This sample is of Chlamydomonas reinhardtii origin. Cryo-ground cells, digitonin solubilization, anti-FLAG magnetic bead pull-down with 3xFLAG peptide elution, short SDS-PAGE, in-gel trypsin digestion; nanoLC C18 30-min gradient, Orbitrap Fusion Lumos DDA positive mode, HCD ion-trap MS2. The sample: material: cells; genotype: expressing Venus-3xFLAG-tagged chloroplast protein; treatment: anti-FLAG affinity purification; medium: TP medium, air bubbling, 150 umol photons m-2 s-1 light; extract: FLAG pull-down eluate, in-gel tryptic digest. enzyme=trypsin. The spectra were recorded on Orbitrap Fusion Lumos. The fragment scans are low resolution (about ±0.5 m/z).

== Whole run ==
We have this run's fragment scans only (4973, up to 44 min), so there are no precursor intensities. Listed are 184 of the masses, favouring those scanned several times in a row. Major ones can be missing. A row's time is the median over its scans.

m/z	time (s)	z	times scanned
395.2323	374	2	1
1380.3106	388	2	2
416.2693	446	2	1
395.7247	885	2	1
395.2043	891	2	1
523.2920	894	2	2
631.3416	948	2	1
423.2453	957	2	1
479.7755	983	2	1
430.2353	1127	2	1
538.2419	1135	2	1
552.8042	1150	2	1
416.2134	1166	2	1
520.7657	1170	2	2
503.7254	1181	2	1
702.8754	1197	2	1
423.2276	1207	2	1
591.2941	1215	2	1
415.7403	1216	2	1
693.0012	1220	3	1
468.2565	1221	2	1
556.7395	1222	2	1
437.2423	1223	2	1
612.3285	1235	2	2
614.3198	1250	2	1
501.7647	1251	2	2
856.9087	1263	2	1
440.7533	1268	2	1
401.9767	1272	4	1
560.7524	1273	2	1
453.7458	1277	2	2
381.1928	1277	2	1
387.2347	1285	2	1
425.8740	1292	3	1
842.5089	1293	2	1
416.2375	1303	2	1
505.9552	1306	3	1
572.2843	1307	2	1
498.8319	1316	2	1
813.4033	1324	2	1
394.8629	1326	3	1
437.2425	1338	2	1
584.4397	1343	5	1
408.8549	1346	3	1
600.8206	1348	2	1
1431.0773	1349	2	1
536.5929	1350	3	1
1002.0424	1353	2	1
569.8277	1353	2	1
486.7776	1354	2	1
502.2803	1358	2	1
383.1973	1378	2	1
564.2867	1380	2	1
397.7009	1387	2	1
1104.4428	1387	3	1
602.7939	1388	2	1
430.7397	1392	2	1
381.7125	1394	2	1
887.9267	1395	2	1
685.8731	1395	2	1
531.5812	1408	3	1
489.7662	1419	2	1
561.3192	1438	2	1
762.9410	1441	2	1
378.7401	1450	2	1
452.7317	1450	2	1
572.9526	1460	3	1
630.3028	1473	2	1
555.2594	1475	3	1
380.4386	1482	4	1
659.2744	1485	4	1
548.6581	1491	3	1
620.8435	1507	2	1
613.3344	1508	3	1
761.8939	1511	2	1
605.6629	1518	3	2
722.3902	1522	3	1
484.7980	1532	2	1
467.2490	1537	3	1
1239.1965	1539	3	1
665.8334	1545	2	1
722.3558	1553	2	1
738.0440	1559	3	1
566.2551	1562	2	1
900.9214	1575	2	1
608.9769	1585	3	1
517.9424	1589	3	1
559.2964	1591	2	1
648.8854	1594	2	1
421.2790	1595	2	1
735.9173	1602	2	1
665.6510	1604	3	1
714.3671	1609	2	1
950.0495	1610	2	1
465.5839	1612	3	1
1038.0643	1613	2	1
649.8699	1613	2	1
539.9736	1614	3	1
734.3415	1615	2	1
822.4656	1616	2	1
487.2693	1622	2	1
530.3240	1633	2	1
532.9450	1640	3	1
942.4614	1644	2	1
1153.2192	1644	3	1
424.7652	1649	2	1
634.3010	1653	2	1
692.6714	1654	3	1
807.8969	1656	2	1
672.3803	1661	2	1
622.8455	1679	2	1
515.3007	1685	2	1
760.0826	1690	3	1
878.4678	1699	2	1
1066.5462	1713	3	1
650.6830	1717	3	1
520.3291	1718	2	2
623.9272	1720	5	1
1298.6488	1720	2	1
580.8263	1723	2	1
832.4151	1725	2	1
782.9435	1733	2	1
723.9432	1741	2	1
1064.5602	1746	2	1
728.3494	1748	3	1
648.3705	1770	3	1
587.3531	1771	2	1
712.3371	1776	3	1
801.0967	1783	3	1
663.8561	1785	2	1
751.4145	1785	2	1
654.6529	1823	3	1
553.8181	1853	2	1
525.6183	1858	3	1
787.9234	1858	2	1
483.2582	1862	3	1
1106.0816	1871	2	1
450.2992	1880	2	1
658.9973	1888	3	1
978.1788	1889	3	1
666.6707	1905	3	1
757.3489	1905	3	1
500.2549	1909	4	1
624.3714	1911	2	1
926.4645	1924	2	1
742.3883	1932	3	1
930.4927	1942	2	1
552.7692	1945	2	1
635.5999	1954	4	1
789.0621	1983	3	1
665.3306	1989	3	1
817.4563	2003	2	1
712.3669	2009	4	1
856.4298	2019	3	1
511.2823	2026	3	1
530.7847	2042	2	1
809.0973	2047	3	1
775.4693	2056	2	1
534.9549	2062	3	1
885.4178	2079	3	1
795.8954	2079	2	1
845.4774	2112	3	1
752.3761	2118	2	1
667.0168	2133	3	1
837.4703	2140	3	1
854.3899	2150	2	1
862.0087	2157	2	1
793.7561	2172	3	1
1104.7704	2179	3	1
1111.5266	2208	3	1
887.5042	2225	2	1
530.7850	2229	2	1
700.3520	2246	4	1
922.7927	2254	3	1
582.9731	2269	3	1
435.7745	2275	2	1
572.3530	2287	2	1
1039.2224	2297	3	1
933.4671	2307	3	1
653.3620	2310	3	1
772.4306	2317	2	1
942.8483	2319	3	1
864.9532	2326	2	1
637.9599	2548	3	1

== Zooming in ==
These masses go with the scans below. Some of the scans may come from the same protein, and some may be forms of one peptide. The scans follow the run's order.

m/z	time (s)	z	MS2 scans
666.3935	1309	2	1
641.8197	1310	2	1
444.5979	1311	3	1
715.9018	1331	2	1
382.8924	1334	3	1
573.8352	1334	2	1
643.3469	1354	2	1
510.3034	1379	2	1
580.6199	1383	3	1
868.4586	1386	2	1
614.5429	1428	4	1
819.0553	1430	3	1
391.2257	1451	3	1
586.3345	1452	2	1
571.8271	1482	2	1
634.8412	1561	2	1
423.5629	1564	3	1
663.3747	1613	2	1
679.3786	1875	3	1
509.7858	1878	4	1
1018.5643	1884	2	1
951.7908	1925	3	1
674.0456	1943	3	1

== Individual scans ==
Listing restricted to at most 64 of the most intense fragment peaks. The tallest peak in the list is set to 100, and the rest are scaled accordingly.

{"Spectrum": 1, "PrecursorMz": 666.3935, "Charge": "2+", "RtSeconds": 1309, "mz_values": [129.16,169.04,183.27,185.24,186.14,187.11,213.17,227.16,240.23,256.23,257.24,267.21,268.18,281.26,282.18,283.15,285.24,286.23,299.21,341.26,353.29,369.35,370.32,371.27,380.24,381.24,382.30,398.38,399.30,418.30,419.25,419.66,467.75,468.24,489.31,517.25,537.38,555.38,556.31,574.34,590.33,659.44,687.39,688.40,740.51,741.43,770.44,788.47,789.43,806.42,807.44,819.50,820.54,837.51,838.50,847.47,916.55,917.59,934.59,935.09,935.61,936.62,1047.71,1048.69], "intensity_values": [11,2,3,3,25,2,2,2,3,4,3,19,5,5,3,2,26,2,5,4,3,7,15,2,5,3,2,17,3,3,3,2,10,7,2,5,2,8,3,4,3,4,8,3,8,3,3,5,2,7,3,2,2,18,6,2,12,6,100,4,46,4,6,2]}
Interpreted peaks: y4 (418.30); y5 +H (555.38); y7 +GQ (740.51); y8 +P (837.51); y8++ (419.25); y9 +P (934.59); y9++ (467.75); y10 +I (1047.71); b2 +GK (186.14); b3 +V (285.24); b4 +I (398.38); y1-H2O (129.16); y5-H2O (537.38); y8-H2O (819.50); y9-H2O (916.55); b3-H2O (267.21); b4-H2O (380.24); a4 (370.32); b4 iso1 (399.30); y5 iso1 (556.31); y7 iso1 (741.43); y8 iso1 (838.50); y10 iso1 (1048.69)
Sequence: GKVIPPGQHGLTK 0.99

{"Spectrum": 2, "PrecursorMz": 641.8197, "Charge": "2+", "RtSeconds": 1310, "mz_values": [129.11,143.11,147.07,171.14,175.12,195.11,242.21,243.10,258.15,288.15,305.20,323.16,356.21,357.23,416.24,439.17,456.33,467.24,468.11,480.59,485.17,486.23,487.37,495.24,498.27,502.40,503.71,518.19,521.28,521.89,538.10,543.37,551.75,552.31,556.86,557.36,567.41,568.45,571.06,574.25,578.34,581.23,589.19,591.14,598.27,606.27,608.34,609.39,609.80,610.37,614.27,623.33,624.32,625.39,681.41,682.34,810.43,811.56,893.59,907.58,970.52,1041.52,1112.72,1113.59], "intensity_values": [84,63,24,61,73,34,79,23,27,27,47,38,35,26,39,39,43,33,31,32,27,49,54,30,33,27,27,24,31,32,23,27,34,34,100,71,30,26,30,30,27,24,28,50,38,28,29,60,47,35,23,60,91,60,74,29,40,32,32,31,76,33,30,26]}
Interpreted peaks: y1 +R (175.12); y2 +I (288.15); y4 +GA (416.24); y5 +A (487.37); y6 +H (624.32); y7 +G (681.41); y8 +E (810.43); y9 +C(cam) (970.52); y10 +A (1041.52); y10++ (521.28); y11 +A (1112.72); y11++ (556.86); b2 +AV (171.14); b3 +A (242.21); a2 (143.11); a6 (574.25); y12++ or y6-H2O (606.27); y7 iso1 (682.34); y11 iso1 (1113.59)
Sequence: AVAAC(cam)EGHAGAIR 0.99

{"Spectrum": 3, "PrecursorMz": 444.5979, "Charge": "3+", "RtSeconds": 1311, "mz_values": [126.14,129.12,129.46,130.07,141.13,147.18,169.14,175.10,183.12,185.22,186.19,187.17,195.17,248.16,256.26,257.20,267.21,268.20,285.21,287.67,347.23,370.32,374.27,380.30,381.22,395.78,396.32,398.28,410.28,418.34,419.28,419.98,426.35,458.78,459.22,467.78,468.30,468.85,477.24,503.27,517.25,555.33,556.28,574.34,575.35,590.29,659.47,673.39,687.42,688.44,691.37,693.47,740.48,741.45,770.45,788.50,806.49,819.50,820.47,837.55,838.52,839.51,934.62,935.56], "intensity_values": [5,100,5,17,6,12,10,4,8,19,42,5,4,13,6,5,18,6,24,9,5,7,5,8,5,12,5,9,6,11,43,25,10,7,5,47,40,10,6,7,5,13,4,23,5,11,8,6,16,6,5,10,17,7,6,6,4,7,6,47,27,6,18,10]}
The same neutral mass as scan 1, at another charge and at about the same time. Shared peaks include that scan's b4, y4, y5, y7, y8, y8++, y9 and y9++.
Interpreted peaks: y1 +K (147.18); y2 +T (248.16); y4 +GL (418.34); y5 +H (555.33); y7 +GQ (740.48); y8 +P (837.55); y8++ (419.28); y9 +P (934.62); y9++ (467.78); b2 +GK (186.19); b3 +V (285.21); b4 +I (398.28); y1-H2O (129.12); y8-H2O (819.50); b2-NH3 (169.14); b3-H2O (267.21); b6-H2O++ (287.67); a4 (370.32); b4-H2O or b8-H2O++ (380.30); y5 iso1 (556.28); y7 iso1 (741.45); y8 iso1 (838.52); y9 iso1 (935.56)
Sequence: GKVIPPGQHGLTK 0.99

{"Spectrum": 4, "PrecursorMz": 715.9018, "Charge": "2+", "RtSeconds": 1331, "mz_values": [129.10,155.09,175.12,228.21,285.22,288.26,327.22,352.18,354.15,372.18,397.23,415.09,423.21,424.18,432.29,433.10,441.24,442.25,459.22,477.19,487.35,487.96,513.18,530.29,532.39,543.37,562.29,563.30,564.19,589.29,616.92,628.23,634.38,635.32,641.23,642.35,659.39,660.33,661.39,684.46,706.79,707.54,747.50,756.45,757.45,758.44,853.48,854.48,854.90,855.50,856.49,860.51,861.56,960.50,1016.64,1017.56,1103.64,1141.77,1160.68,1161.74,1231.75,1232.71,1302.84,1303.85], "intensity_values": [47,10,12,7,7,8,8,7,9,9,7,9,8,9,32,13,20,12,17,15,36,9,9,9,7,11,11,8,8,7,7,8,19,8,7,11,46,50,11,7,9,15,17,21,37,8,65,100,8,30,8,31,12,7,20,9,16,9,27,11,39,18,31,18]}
Interpreted peaks: y1 +R (175.12); y3 +KE (432.29); y5 +SD (634.38); y6 +L (747.50); y7 +L (860.51); y9 +GV (1016.64); y10 +S (1103.64); y11 +G (1160.68); y12 +A (1231.75); y13 +A (1302.84); b8 (684.46); y4-NH3 (530.29); b5-H2O (397.23); a7 or y10-H2O++ (543.37); precursor-H2O++ (706.79); y3 iso1 (433.10); y5 iso1 (635.32); y7 iso1 (861.56); y9 iso1 (1017.56); y11 iso1 (1161.74); y12 iso1 (1232.71); y13 iso1 (1303.85)
Sequence: KAAGSGVLLSDKER 0.99

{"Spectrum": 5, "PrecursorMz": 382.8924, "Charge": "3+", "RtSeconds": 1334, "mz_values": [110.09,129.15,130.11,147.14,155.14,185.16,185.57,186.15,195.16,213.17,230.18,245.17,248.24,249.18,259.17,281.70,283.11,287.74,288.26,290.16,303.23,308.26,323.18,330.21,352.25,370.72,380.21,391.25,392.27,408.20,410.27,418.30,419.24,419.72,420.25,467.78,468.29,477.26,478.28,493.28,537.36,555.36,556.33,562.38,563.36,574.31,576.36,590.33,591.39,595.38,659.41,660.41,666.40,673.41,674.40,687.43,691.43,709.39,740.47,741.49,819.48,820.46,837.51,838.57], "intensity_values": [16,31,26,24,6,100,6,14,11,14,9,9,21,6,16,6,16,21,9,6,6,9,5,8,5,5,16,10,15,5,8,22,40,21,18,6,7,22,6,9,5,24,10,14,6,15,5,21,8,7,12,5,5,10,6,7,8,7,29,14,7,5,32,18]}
Against scan 3, the neutral mass is about 185.12 Da lighter. Shared peaks include that scan's y1, y2, y4, y5, y7, y8, y8++ and y9++. Shifted by that mass: scan 3's b4 to 213.17 (b2 here).
Interpreted peaks: y1 +K (147.14); y2 +T (248.24); y4 +GL (418.30); y5 +H (555.36); y7 +GQ (740.47); y7++ (370.72); y8 +P (837.51); y8++ (419.24); y9++ +P (467.78); b2 +VI (213.17); y1-H2O (129.15); y2-H2O (230.18); y5-H2O (537.36); y6-NH3 (666.40); y8-H2O (819.48); y8-H2O++ (410.27); b2-H2O (195.16); b6-H2O++ (287.74); a2 (185.16); immonium H (110.09); y5 iso1 (556.33); y7 iso1 (741.49); y8 iso1 (838.57)
Sequence: VIPPGQHGLTK 0.99

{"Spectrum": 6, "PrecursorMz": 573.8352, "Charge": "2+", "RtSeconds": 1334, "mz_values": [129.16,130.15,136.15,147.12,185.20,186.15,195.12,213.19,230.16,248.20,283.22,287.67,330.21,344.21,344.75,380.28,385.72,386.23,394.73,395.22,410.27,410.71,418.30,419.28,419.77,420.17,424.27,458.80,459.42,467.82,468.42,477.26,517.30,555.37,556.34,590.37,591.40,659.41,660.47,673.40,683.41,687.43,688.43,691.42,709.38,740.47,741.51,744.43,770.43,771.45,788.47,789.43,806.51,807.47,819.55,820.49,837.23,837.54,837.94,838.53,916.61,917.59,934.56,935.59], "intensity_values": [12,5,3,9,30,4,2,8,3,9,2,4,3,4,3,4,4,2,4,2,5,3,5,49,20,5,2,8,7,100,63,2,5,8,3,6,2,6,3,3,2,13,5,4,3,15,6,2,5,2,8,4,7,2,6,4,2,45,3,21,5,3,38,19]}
The same neutral mass as scan 5, at another charge and at about the same time. Shared peaks include scan 5's y1, y2, y4, y5, y7, y8, y8++ and y9++.
Interpreted peaks: y1 +K (147.12); y2 +T (248.20); y4 +GL (418.30); y5 +H (555.37); y6 +Q (683.41); y7 +G (740.47); y8 +P (837.54); y8++ (419.28); y9 +P (934.56); y9++ (467.82); b2 +VI (213.19); y1-H2O (129.16); y2-H2O (230.16); y3-NH3 (344.21); y8-H2O (819.55); y9-H2O (916.61); y9-H2O++ (458.80); b2-H2O (195.12); a2 (185.20); y5 iso1 (556.34); y7 iso1 (741.51); y9 iso1 (935.59)
Sequence: VIPPGQHGLTK 0.99

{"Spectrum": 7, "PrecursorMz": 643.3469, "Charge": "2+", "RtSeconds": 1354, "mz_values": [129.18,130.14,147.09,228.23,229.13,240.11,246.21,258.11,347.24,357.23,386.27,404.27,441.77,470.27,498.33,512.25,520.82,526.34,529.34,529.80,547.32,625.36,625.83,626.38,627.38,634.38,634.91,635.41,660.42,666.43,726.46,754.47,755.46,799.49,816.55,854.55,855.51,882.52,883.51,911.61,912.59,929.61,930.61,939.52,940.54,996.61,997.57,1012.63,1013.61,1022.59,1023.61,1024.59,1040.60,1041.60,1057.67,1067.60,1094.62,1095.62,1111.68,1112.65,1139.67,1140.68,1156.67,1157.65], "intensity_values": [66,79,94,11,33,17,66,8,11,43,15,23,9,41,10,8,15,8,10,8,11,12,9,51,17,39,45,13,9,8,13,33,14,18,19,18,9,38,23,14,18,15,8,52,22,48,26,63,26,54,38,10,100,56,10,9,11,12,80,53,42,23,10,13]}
Interpreted peaks: y1 +K (147.09); y2 +V (246.21); y3 +T (347.24); y4 +G (404.27); y6 +QQ (660.42); y7 +R (816.55); y8 +L (929.61); y9 +Q (1057.67); y9++ (529.34); b2 +(ac)-GE (229.13); b3 +Q (357.23); b4 +L (470.27); b5 +R (626.38); b6 +Q (754.47); b7 +Q (882.52); b7++ (441.77); b8 +G (939.52); b9 +T (1040.60); b10 +V (1139.67); y1-H2O (129.18); y1-NH3 (130.14); y2-H2O (228.23); y4-H2O (386.27); y7-NH3 (799.49); y8-H2O (911.61); y8-NH3 (912.59); b9-H2O (1022.59); a6 (726.46); precursor-H2O++ (634.38); b5 iso1 (627.38); b6 iso1 (755.46); b7 iso1 (883.51); y8 iso1 (930.61); b8 iso1 (940.54); b9-H2O iso1 (1023.61); b9 iso1 (1041.60); b10 iso1 (1140.68)
Sequence: (ac)-GEQLRQQGTVK 0.99

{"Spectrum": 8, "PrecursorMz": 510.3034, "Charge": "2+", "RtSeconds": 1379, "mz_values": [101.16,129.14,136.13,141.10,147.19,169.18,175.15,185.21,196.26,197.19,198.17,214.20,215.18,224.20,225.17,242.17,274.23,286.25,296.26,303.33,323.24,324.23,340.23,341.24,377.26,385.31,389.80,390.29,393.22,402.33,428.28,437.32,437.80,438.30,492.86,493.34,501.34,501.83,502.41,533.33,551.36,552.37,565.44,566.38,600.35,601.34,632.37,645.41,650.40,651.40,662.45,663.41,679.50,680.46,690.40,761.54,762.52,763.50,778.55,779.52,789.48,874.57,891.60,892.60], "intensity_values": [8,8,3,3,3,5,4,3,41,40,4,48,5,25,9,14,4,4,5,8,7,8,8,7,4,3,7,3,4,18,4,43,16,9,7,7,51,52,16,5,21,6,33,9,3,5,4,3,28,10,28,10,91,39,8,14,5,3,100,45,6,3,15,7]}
Interpreted peaks: y1 +K (147.19); y2 +R (303.33); y3 +V (402.33); y4 +Y (565.44); y5 +N (679.50); y5++ (340.23); y6 +V (778.55); y6++ (389.80); y7 +L (891.60); b2 +QL (242.17); b3 +V (341.24); y1-H2O (129.14); y2-NH3 (286.25); y3-NH3 (385.31); y5-NH3 (662.45); y6-NH3 (761.54); y7-NH3 (874.57); b2-H2O (224.20); b3-H2O (323.24); b3-NH3 (324.23); b5-H2O (600.35); b5-NH3 (601.34); a1 (101.16); a2 (214.20); b4-H2O or b7++ (437.32); precursor-H2O++ (501.34); immonium Y (136.13); y4 iso1 (566.38); y5-NH3 iso1 (663.41); y5 iso1 (680.46); y6-NH3 iso1 (762.52); y6 iso1 (779.52); y7 iso1 (892.60)
Sequence: QLVNYVRK 0.99

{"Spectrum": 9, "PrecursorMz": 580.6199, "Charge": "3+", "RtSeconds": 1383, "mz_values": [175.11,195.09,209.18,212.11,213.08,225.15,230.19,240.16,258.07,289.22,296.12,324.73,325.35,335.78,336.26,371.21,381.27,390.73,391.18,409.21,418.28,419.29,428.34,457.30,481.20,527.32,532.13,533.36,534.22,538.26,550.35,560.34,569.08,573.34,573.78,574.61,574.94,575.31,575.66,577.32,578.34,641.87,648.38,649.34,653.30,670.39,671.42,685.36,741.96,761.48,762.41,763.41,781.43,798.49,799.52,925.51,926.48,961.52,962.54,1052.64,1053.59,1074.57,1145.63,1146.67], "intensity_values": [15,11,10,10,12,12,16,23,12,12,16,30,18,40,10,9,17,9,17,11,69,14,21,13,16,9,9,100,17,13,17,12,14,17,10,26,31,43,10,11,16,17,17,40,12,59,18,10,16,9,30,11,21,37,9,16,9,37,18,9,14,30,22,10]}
Interpreted peaks: y1 +R (175.11); y4 +AAT (418.28); y5 +D (533.36); y6 +H (670.39); y6++ (335.78); y7 +Q (798.49); y8 +Y (961.52); y8++ (481.20); y9 +L (1074.57); y10 +A (1145.63); y10++ (573.34); y11++ +H (641.87); y12++ +S (685.36); y13++ +L (741.96); b2 +QE (258.07); b3 +L (371.21); y7-NH3 (781.43); b2-H2O (240.16); b5-H2O (577.32); b5-NH3 (578.34); b6-H2O (648.38); b6-NH3 (649.34); b7-H2O (761.48); b7-H2O++ (381.27); a2 (230.19); y14+++ or y9++ (538.26); precursor-H2O+++ (574.94); y4 iso1 (419.29); y5 iso1 (534.22); y6 iso1 (671.42); y7 iso1 (799.52); y8 iso1 (962.54); y10 iso1 (1146.67)
Sequence: QELSHALYQHDAATR 0.99

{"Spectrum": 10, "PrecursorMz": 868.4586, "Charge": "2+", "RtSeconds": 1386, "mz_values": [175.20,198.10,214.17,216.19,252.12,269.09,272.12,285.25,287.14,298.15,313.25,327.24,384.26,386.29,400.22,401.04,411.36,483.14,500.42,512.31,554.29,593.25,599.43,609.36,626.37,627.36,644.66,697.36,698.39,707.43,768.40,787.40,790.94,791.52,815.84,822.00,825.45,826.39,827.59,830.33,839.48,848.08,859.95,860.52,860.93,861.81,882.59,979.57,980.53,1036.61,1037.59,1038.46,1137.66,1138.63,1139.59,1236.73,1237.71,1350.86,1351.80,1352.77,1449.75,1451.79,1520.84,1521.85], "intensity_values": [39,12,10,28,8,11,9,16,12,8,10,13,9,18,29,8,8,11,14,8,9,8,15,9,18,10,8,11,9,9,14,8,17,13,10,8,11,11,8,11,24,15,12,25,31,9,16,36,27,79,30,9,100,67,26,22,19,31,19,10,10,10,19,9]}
Interpreted peaks: y1 +R (175.20); y2 +P (272.12); y4 +GA (400.22); y6 +PE (626.37); y7 +A (697.36); y8 +A (768.40); y9 +G (825.45); y10 +G (882.59); y11 +P (979.57); y12 +G (1036.61); y13 +T (1137.66); y14 +V (1236.73); y15 +N (1350.86); y16 +V (1449.75); y17 +A (1520.84); b2 +SK (216.19); b3 +A (287.14); b4 +V (386.29); b5 +N (500.42); b6 +V (599.43); y5-NH3 (512.31); y6-NH3 (609.36); b2-H2O (198.10); y4 iso1 (401.04); y11 iso1 (980.53); y12 iso1 (1037.59); y13 iso1 (1138.63); y14 iso1 (1237.71); y15 iso1 (1351.80); y17 iso1 (1521.85)
Sequence: SKAVNVTGPGGAAPEGAPR 0.99

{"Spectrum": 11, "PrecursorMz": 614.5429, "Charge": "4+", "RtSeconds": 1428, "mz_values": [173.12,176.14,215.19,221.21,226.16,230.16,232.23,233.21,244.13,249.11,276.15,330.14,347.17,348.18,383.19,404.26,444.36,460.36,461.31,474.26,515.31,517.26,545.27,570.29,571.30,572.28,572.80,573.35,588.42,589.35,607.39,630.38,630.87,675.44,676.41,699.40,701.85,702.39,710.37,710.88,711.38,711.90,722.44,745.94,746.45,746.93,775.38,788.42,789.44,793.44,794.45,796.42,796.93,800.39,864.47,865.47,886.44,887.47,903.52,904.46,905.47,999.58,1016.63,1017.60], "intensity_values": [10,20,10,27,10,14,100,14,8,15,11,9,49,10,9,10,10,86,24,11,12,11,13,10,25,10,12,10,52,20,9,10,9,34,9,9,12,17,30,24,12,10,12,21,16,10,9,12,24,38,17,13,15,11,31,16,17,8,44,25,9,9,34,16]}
Interpreted peaks: y2 +GR (232.23); y3 +D (347.17); y4 +I (460.36); y5 +Q (588.42); y6 +S (675.44); y7 +N (789.44); y8 +N (903.52); y9 +L (1016.63); y11++ +DK (630.38); y12++ +C(cam) (710.37); y13++ +A (745.94); y14++ +T (796.42); b2 +FT (249.11); b5 +TKE (607.39); b6 +D (722.44); b7 +A (793.44); b8 +A (864.47); y2-NH3 (215.19); y8-NH3 (886.44); y9-NH3 (999.58); a2 (221.21); y6 iso1 (676.41); b7 iso1 (794.45); b8 iso1 (865.47); y8-NH3 iso1 (887.47); y8 iso1 (904.46); y9 iso1 (1017.60)
Sequence: FTTKEDAATAC(cam)DKLNNSQIDGR 0.99

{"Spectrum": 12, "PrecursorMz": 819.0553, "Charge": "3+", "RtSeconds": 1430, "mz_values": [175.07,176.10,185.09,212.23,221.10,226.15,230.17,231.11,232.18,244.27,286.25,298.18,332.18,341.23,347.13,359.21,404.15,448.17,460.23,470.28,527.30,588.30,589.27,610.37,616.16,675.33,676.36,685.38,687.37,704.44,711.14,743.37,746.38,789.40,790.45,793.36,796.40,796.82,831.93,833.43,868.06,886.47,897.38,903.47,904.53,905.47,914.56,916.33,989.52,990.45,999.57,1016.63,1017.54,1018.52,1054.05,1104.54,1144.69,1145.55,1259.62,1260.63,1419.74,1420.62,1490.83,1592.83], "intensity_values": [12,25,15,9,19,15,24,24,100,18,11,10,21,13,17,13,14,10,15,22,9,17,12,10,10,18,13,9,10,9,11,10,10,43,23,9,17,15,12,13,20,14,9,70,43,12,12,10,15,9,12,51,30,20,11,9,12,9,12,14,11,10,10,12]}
Same neutral mass as scan 11, in a different charge state and at about the same time. Shared peaks include that scan's y3, y4, y5, y6, y7, y8, y9 and y14++.
Interpreted peaks: y1 +R (175.07); y2 +G (232.18); y3 +D (347.13); y4 +I (460.23); y5 +Q (588.30); y6 +S (675.33); y7 +N (789.40); y8 +N (903.47); y9 +L (1016.63); y10 +K (1144.69); y11 +D (1259.62); y12 +C(cam) (1419.74); y13 +A (1490.83); y14++ +T (796.40); y15++ +A (831.93); b7 (793.36); b3-H2O (332.18); a2 (221.10); y18++ or b18-H2O++ (989.52); y7 iso1 (790.45); y8 iso1 (904.53); y9 iso1 (1017.54); y10 iso1 (1145.55); y12 iso1 (1420.62)
Sequence: FTTKEDAATAC(cam)DKLNNSQIDGR 0.99

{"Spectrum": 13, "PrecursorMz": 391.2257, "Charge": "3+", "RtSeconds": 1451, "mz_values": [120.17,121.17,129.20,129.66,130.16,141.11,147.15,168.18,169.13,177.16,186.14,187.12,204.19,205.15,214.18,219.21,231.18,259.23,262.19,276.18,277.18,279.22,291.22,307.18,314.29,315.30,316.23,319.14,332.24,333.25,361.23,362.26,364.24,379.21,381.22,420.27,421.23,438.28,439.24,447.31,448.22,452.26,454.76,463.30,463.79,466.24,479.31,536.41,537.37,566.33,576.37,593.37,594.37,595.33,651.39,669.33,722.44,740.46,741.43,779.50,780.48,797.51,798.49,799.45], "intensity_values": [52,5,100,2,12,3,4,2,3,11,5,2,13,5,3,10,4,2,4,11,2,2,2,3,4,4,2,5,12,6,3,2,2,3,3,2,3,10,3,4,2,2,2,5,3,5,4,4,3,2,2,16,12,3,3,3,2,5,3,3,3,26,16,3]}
Interpreted peaks: y1 +K (147.15); y2 +G (204.19); y3 +K (332.24); y4 +F (479.31); y5 +G (536.41); y6 +G (593.37); y7 +F (740.46); y8 +G (797.51); y9++ +K (463.30); y1-H2O (129.20); y2-H2O (186.14); y3-H2O (314.29); a2 (219.21); immonium F (120.17); y7 iso1 (741.43); y8 iso1 (798.49)
Sequence: VFKGFGGFKGK 0.99

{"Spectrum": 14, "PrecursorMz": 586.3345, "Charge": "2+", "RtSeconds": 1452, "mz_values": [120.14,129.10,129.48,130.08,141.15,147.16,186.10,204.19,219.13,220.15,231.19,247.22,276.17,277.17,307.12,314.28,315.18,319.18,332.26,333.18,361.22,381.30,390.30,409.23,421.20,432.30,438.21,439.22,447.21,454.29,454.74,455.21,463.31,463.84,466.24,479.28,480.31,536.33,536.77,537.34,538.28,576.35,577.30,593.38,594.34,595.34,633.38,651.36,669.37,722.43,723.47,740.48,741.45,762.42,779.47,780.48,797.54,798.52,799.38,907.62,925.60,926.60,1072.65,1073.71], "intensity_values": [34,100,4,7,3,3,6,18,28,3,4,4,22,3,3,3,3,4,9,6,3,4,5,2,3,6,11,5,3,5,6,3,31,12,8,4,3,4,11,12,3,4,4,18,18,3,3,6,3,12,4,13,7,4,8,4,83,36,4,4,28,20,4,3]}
The same neutral mass as scan 13, at another charge and at about the same time. Recurring here: scan 13's y2, y3, y4, y5, y6, y7, y8 and y9++.
Interpreted peaks: y1 +K (147.16); y2 +G (204.19); y3 +K (332.26); y4 +F (479.28); y5 +G (536.33); y6 +G (593.38); y7 +F (740.48); y8 +G (797.54); y9 +K (925.60); y9++ (463.31); y10 +F (1072.65); y10++ (536.77); b2 +VF (247.22); b4 +KG (432.30); y1-H2O (129.10); y2-H2O (186.10); y3-H2O (314.28); y6-NH3 (576.35); y7-H2O (722.43); y8-H2O (779.47); a2 (219.13); immonium F (120.14); y7 iso1 (741.45); y8 iso1 (798.52); y9 iso1 (926.60); y10 iso1 (1073.71)
Sequence: VFKGFGGFKGK 0.99

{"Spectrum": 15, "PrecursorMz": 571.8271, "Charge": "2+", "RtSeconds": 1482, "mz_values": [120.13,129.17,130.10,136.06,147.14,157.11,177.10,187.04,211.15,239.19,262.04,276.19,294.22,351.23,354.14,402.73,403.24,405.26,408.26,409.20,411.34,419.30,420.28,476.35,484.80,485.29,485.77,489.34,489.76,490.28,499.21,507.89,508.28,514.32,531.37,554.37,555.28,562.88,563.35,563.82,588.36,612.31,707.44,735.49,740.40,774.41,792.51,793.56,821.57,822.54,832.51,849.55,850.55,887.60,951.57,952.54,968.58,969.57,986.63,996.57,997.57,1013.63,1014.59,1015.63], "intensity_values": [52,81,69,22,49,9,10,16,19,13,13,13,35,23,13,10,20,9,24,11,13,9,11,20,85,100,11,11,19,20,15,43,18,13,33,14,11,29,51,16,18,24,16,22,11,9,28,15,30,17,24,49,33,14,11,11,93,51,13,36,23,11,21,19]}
Interpreted peaks: y1 +K (147.14); y2 +F (294.22); y3 +G (351.23); y4 +G (408.26); y5 +F (555.28); y6 +G (612.31); y7 +K (740.40); y8 +F (887.60); y9 +V (986.63); b3 +RVF (403.24); b4 +K (531.37); b5 +G (588.36); b6 +F (735.49); b7 +G (792.51); b8 +G (849.55); b9 +F (996.57); y2-H2O (276.19); b2-NH3 (239.19); b4-NH3 (514.32); b7-H2O (774.41); b8-NH3 (832.51); a1 (129.17); a6 (707.44); precursor-H2O++ (562.88); immonium F (120.13); b7 iso1 (793.56); b8 iso1 (850.55); b9 iso1 (997.57)
Sequence: RVFKGFGGFK 0.99

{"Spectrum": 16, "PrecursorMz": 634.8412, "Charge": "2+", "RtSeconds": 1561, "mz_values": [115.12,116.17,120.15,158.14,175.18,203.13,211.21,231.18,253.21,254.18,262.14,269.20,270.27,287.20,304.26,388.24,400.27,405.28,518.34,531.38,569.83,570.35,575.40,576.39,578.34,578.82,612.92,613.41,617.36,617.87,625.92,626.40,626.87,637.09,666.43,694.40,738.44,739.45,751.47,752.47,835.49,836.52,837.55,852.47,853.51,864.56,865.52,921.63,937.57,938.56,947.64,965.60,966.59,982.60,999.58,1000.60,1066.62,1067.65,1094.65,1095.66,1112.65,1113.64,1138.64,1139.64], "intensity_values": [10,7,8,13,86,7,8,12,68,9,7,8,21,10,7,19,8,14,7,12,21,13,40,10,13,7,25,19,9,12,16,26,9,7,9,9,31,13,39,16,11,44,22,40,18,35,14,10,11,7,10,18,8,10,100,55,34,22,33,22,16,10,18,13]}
Interpreted peaks: y1 +R (175.18); y2 +E (304.26); y3 +T (405.28); y4 +I (518.34); y5 +G (575.40); y6 +Y (738.44); y7 +N (852.47); y8 +F (999.58); y9++ +R (578.34); b2 +LR (270.27); b4 +FN (531.38); b5 +Y (694.40); b6 +G (751.47); b7 +I (864.56); b8 +T (965.60); b9 +E (1094.65); y1-NH3 (158.14); y2-NH3 (287.20); y3-NH3 (388.24); y7-NH3 (835.49); y9-NH3 (1138.64); b2-NH3 (253.21); b3-NH3 (400.27); b8-H2O (947.64); a5 (666.43); a8 (937.57); precursor-H2O++ (625.92); immonium F (120.15); y5 iso1 (576.39); y6 iso1 (739.45); b6 iso1 (752.47); y7 iso1 (853.51); b7 iso1 (865.52); b8 iso1 (966.59); y8 iso1 (1000.60); b9 iso1 (1095.66); y9-NH3 iso1 (1139.64)
Sequence: LRFNYGITER 0.99

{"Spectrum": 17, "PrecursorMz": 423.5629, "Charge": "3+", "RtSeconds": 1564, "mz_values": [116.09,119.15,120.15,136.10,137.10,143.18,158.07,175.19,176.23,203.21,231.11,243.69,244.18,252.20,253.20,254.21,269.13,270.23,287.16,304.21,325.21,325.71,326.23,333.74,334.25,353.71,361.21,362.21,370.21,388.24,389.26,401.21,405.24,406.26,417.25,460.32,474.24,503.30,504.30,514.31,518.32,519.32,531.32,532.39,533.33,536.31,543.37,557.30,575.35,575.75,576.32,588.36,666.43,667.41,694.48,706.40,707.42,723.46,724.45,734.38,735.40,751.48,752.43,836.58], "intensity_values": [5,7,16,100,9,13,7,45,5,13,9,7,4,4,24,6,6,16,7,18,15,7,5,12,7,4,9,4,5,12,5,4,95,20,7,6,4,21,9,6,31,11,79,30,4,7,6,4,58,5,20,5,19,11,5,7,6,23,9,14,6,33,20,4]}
The same neutral mass as scan 16, at another charge and at about the same time. Recurring here: that scan's b4, b5, b6, y1, y2, y3, y4 and y5.
Interpreted peaks: y1 +R (175.19); y2 +E (304.21); y3 +T (405.24); y3++ (203.21); y4 +I (518.32); y5 +G (575.35); b2 +LR (270.23); b3 +F (417.25); b4 +N (531.32); b5 +Y (694.48); b6 +G (751.48); y2-NH3 (287.16); y3-NH3 (388.24); y5-H2O (557.30); b2-H2O (252.20); b2-NH3 (253.20); b4-NH3 (514.31); b6-NH3 (734.38); a4 (503.30); immonium F (120.15); immonium Y (136.10); y3 iso1 (406.26); y4 iso1 (519.32); b4 iso1 (532.39); b6-NH3 iso1 (735.40); b6 iso1 (752.43)
Sequence: LRFNYGITER 0.99

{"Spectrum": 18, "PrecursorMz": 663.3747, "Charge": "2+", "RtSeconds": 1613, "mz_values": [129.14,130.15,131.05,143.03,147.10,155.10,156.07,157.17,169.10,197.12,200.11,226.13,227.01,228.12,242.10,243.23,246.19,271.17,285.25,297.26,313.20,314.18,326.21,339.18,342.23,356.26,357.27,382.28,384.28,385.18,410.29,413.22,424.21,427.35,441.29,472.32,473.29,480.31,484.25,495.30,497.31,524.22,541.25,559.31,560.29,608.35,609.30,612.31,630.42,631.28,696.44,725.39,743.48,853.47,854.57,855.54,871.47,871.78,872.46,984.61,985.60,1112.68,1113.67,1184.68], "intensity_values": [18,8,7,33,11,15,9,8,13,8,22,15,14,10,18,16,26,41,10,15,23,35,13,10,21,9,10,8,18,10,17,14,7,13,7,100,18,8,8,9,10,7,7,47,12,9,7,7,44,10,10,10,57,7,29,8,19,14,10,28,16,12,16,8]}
Interpreted peaks: y1 +K (147.10); y2 +V (246.19); y4 +PE (472.32); y5 +S (559.31); y6 +A (630.42); y7 +L (743.48); y8 +Q (871.47); y9 +L (984.61); y11 +GA (1112.68); b2 +AA (143.03); b4 +AG (271.17); b5 +A (342.23); b8 +LQL (696.44); b10 +AS (854.57); y1-H2O (129.14); y3-H2O (357.27); y5-H2O (541.25); y6-H2O (612.31); y8-H2O (853.47); b3-NH3 (197.12); a5 (314.18); a6 (427.35); y4 iso1 (473.29); y5 iso1 (560.29); y6 iso1 (631.28); b10 iso1 (855.54); y9 iso1 (985.60)
Sequence: AAAGALQLASPEVK 0.99

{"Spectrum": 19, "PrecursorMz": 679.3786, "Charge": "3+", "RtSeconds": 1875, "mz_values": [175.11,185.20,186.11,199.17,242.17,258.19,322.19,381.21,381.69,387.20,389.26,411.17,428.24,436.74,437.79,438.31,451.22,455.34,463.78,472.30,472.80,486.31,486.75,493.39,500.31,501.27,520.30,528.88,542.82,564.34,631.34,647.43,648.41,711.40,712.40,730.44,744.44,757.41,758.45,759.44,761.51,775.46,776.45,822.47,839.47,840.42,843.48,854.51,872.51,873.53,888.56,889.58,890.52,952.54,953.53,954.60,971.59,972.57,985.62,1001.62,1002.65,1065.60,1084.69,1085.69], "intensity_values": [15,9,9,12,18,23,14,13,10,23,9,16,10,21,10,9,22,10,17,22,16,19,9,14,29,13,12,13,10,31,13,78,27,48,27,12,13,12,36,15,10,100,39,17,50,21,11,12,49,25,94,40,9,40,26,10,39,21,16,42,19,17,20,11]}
Interpreted peaks: y1 +R (175.11); y2 +M(ox) (322.19); y3 +E (451.22); y4 +L (564.34); y5 +F (711.40); y6 +Q (839.47); y7 +L (952.54); y8 +L (1065.60); b2 +KI (242.17); b7 (744.44); b8 +Q (872.51); b8++ (436.74); b9 +V (971.59); b9++ (486.31); b10 +L (1084.69); b10++ (542.82); y6-NH3 (822.47); b8-H2O (854.51); y5 iso1 (712.40); y6 iso1 (840.42); b8 iso1 (873.53); y7 iso1 (953.53); b9 iso1 (972.57); b10 iso1 (1085.69)
Sequence: KIKESTGQVLLQFLEM(ox)R 0.99

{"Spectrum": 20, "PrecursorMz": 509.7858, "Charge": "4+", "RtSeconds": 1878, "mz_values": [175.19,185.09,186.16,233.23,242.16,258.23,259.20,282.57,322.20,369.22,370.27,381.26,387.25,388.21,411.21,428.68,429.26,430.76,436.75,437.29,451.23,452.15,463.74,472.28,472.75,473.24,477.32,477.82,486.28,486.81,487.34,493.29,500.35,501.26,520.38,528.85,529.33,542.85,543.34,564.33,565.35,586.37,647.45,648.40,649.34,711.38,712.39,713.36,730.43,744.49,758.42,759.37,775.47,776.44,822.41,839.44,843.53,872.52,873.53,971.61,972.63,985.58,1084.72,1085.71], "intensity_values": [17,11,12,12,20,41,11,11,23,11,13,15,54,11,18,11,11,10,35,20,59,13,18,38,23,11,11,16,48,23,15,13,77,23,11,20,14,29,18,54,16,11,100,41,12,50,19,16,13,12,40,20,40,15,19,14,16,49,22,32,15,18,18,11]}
Same neutral mass as scan 19, at another charge and at about the same time. Shared peaks include scan 19's b10, b10++, y1, y2, y3, y4, y5 and y6.
Interpreted peaks: y1 +R (175.19); y2 +M(ox) (322.20); y3 +E (451.23); y4 +L (564.33); y5 +F (711.38); y6 +Q (839.44); b2 +KI (242.16); b3 +K (370.27); b5 +ES (586.37); b7 +TG (744.49); b8 +Q (872.52); b8++ (436.75); b9 +V (971.61); b9++ (486.28); b10 +L (1084.72); b10++ (542.85); y6-NH3 (822.41); y3 iso1 (452.15); y4 iso1 (565.35); y5 iso1 (712.39); b8 iso1 (873.53); b9 iso1 (972.63); b10 iso1 (1085.71)
Sequence: KIKESTGQVLLQFLEM(ox)R 0.99

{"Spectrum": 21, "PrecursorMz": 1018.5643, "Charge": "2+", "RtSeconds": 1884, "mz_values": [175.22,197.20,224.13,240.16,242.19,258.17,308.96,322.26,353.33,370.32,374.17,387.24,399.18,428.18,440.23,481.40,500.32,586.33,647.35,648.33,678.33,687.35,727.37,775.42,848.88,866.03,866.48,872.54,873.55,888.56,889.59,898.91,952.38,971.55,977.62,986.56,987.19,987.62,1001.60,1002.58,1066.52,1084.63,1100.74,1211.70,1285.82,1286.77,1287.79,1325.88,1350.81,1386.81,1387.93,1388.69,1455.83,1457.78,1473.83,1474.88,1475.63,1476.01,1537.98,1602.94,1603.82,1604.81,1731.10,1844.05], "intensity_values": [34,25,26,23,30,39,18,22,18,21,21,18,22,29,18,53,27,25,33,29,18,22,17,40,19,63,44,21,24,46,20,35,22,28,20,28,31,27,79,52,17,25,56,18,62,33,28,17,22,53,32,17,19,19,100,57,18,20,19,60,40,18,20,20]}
Same neutral mass as scan 20, at another charge and at about the same time. The peaks in common include that scan's b2, b3, b5, b8, b9, b10, y1 and y2.
Interpreted peaks: y1 +R (175.22); y2 +M(ox) (322.26); y7 (952.38); y10++ +QVL (647.35); y13 +STG (1537.98); b2 +KI (242.19); b3 +K (370.32); b5 +ES (586.33); b6 +T (687.35); b8 +GQ (872.54); b9 +V (971.55); b10 +L (1084.63); b12 +LQ (1325.88); b2-H2O (224.13); b3-NH3 (353.33); b4-H2O (481.40); b7-NH3 (727.37); b10-H2O (1066.52); b13-NH3 (1455.83); b16-H2O (1844.05)
Sequence: KIKESTGQVLLQFLEM(ox)R 0.99

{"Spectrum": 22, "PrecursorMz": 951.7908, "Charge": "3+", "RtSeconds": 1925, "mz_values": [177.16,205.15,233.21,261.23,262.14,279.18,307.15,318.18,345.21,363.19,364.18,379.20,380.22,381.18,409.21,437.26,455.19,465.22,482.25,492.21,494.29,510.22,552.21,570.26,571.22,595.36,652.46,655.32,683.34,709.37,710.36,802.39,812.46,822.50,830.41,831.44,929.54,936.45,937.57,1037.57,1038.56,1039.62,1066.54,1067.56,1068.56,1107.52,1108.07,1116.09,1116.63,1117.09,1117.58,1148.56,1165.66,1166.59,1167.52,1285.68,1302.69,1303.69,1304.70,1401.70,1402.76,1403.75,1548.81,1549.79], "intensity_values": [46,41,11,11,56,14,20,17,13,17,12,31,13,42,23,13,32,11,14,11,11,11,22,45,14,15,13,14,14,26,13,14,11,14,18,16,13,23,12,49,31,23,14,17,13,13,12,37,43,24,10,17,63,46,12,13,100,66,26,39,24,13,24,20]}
Interpreted peaks: y3 +GFR (379.20); y5 +SE (595.36); y6 +N (709.37); y7 +I (822.50); y8 +N (936.45); y9 +T (1037.57); y10 +Q (1165.66); y11 +H (1302.69); y12 +V (1401.70); y13 +F (1548.81); y17+++ (655.32); y20++ +GGG (1067.56); y21++ +P (1116.09); b2 +GF (205.15); b3 +G (262.14); b4 +F (409.21); y10-NH3 (1148.56); y11-NH3 (1285.68); a2 (177.16); a4 (381.18); a5 (494.29); y6 iso1 (710.36); y8 iso1 (937.57); y9 iso1 (1038.56); y11 iso1 (1303.69); y12 iso1 (1402.76); y13 iso1 (1549.79)
Sequence: GFGFITPGGGGEDLFVHQTNINSEGFR 0.99

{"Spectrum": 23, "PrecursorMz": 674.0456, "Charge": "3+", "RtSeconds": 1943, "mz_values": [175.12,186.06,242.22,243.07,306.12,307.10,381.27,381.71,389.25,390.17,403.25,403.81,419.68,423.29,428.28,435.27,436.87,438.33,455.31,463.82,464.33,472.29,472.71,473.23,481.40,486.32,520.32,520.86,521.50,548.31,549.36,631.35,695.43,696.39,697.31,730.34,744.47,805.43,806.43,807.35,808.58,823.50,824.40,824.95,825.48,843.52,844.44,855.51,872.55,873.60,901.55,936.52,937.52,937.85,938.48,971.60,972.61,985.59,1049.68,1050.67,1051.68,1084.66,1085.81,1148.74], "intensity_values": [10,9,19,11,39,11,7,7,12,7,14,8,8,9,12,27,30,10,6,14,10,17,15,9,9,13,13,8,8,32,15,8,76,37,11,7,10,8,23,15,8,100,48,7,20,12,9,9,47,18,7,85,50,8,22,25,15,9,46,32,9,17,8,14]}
Against scan 19, this peptide measures about 16.00 Da lighter. Recurring here: scan 19's b2, b7, b8, b8++, b9, b9++, b10 and y1. Moved by the same mass: scan 19's y2 to 306.12, y3 to 435.27, y4 to 548.31, y5 to 695.43, y6 to 823.50.
Interpreted peaks: y1 +R (175.12); y2 +M (306.12); y3 +E (435.27); y4 +L (548.31); y5 +F (695.43); y6 +Q (823.50); y7 +L (936.52); y8 +L (1049.68); y9 +V (1148.74); b2 +KI (242.22); b7 (744.47); b8 +Q (872.55); b8++ (436.87); b9 +V (971.60); b9++ (486.32); b10 +L (1084.66); y6-H2O (805.43); y6-NH3 (806.43); b4-H2O (481.40); b8-NH3 (855.51); y4 iso1 (549.36); y5 iso1 (696.39); y6-NH3 iso1 (807.35); y6 iso1 (824.40); b8 iso1 (873.60); y7 iso1 (937.52); b9 iso1 (972.61); y8 iso1 (1050.67); b10 iso1 (1085.81)
Sequence: KIKESTGQVLLQFLEMR 0.99

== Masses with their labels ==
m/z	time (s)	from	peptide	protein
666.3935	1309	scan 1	GKVIPPGQHGLTK	rps4
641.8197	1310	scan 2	AVAAC(cam)EGHAGAIR	Pre-mRNA-processing factor 19 (A8I9S6)
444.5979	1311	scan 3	GKVIPPGQHGLTK	rps4
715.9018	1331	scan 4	KAAGSGVLLSDKER	NAD(P)-binding domain-containing protein (A0A2K3DN68)
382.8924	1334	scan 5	VIPPGQHGLTK	rps4
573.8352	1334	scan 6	VIPPGQHGLTK	rps4
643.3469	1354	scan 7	(ac)-GEQLRQQGTVK	Nab1
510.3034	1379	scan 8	QLVNYVRK	rps4
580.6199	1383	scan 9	QELSHALYQHDAATR	Pre-mRNA-processing factor 19 (A8I9S6)
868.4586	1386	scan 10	SKAVNVTGPGGAAPEGAPR	Nab1
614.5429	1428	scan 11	FTTKEDAATAC(cam)DKLNNSQIDGR	Nab1
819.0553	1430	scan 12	FTTKEDAATAC(cam)DKLNNSQIDGR	Nab1
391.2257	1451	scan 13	VFKGFGGFKGK	rps4
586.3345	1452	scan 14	VFKGFGGFKGK	rps4
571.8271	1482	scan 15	RVFKGFGGFK	rps4
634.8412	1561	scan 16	LRFNYGITER	rps4
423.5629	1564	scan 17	LRFNYGITER	rps4
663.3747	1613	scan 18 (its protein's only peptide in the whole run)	AAAGALQLASPEVK	Uncharacterized protein (A0A2K3CXH7) (rests on one peptide)
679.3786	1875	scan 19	KIKESTGQVLLQFLEM(ox)R	rps4
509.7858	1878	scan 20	KIKESTGQVLLQFLEM(ox)R	rps4
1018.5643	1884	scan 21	KIKESTGQVLLQFLEM(ox)R	rps4
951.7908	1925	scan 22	GFGFITPGGGGEDLFVHQTNINSEGFR	Nab1
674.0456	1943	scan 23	KIKESTGQVLLQFLEMR	rps4

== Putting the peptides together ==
- Scans 1, 3, 5, 6, 8, 13, 14, 15, 16, 17, 19, 20, 21 and 23: 7 peptides of Small ribosomal subunit protein uS4c (rps4, P48270). These scans cover residues 29-51, 75-92 and 95-111 of its 257 residues.
- Scans 2 and 9: 2 peptides of Pre-mRNA-processing factor 19 (CHLRE_02g073650v5, A8I9S6). These scans cover residues 99-113 and 380-392 of its 503 residues.
- Scans 7, 10, 11, 12 and 22: 4 peptides of Putative nucleic acid binding protein (Nab1, Q8GV23). These scans cover residues 2-12, 19-45, 65-83 and 216-237 of its 247 residues.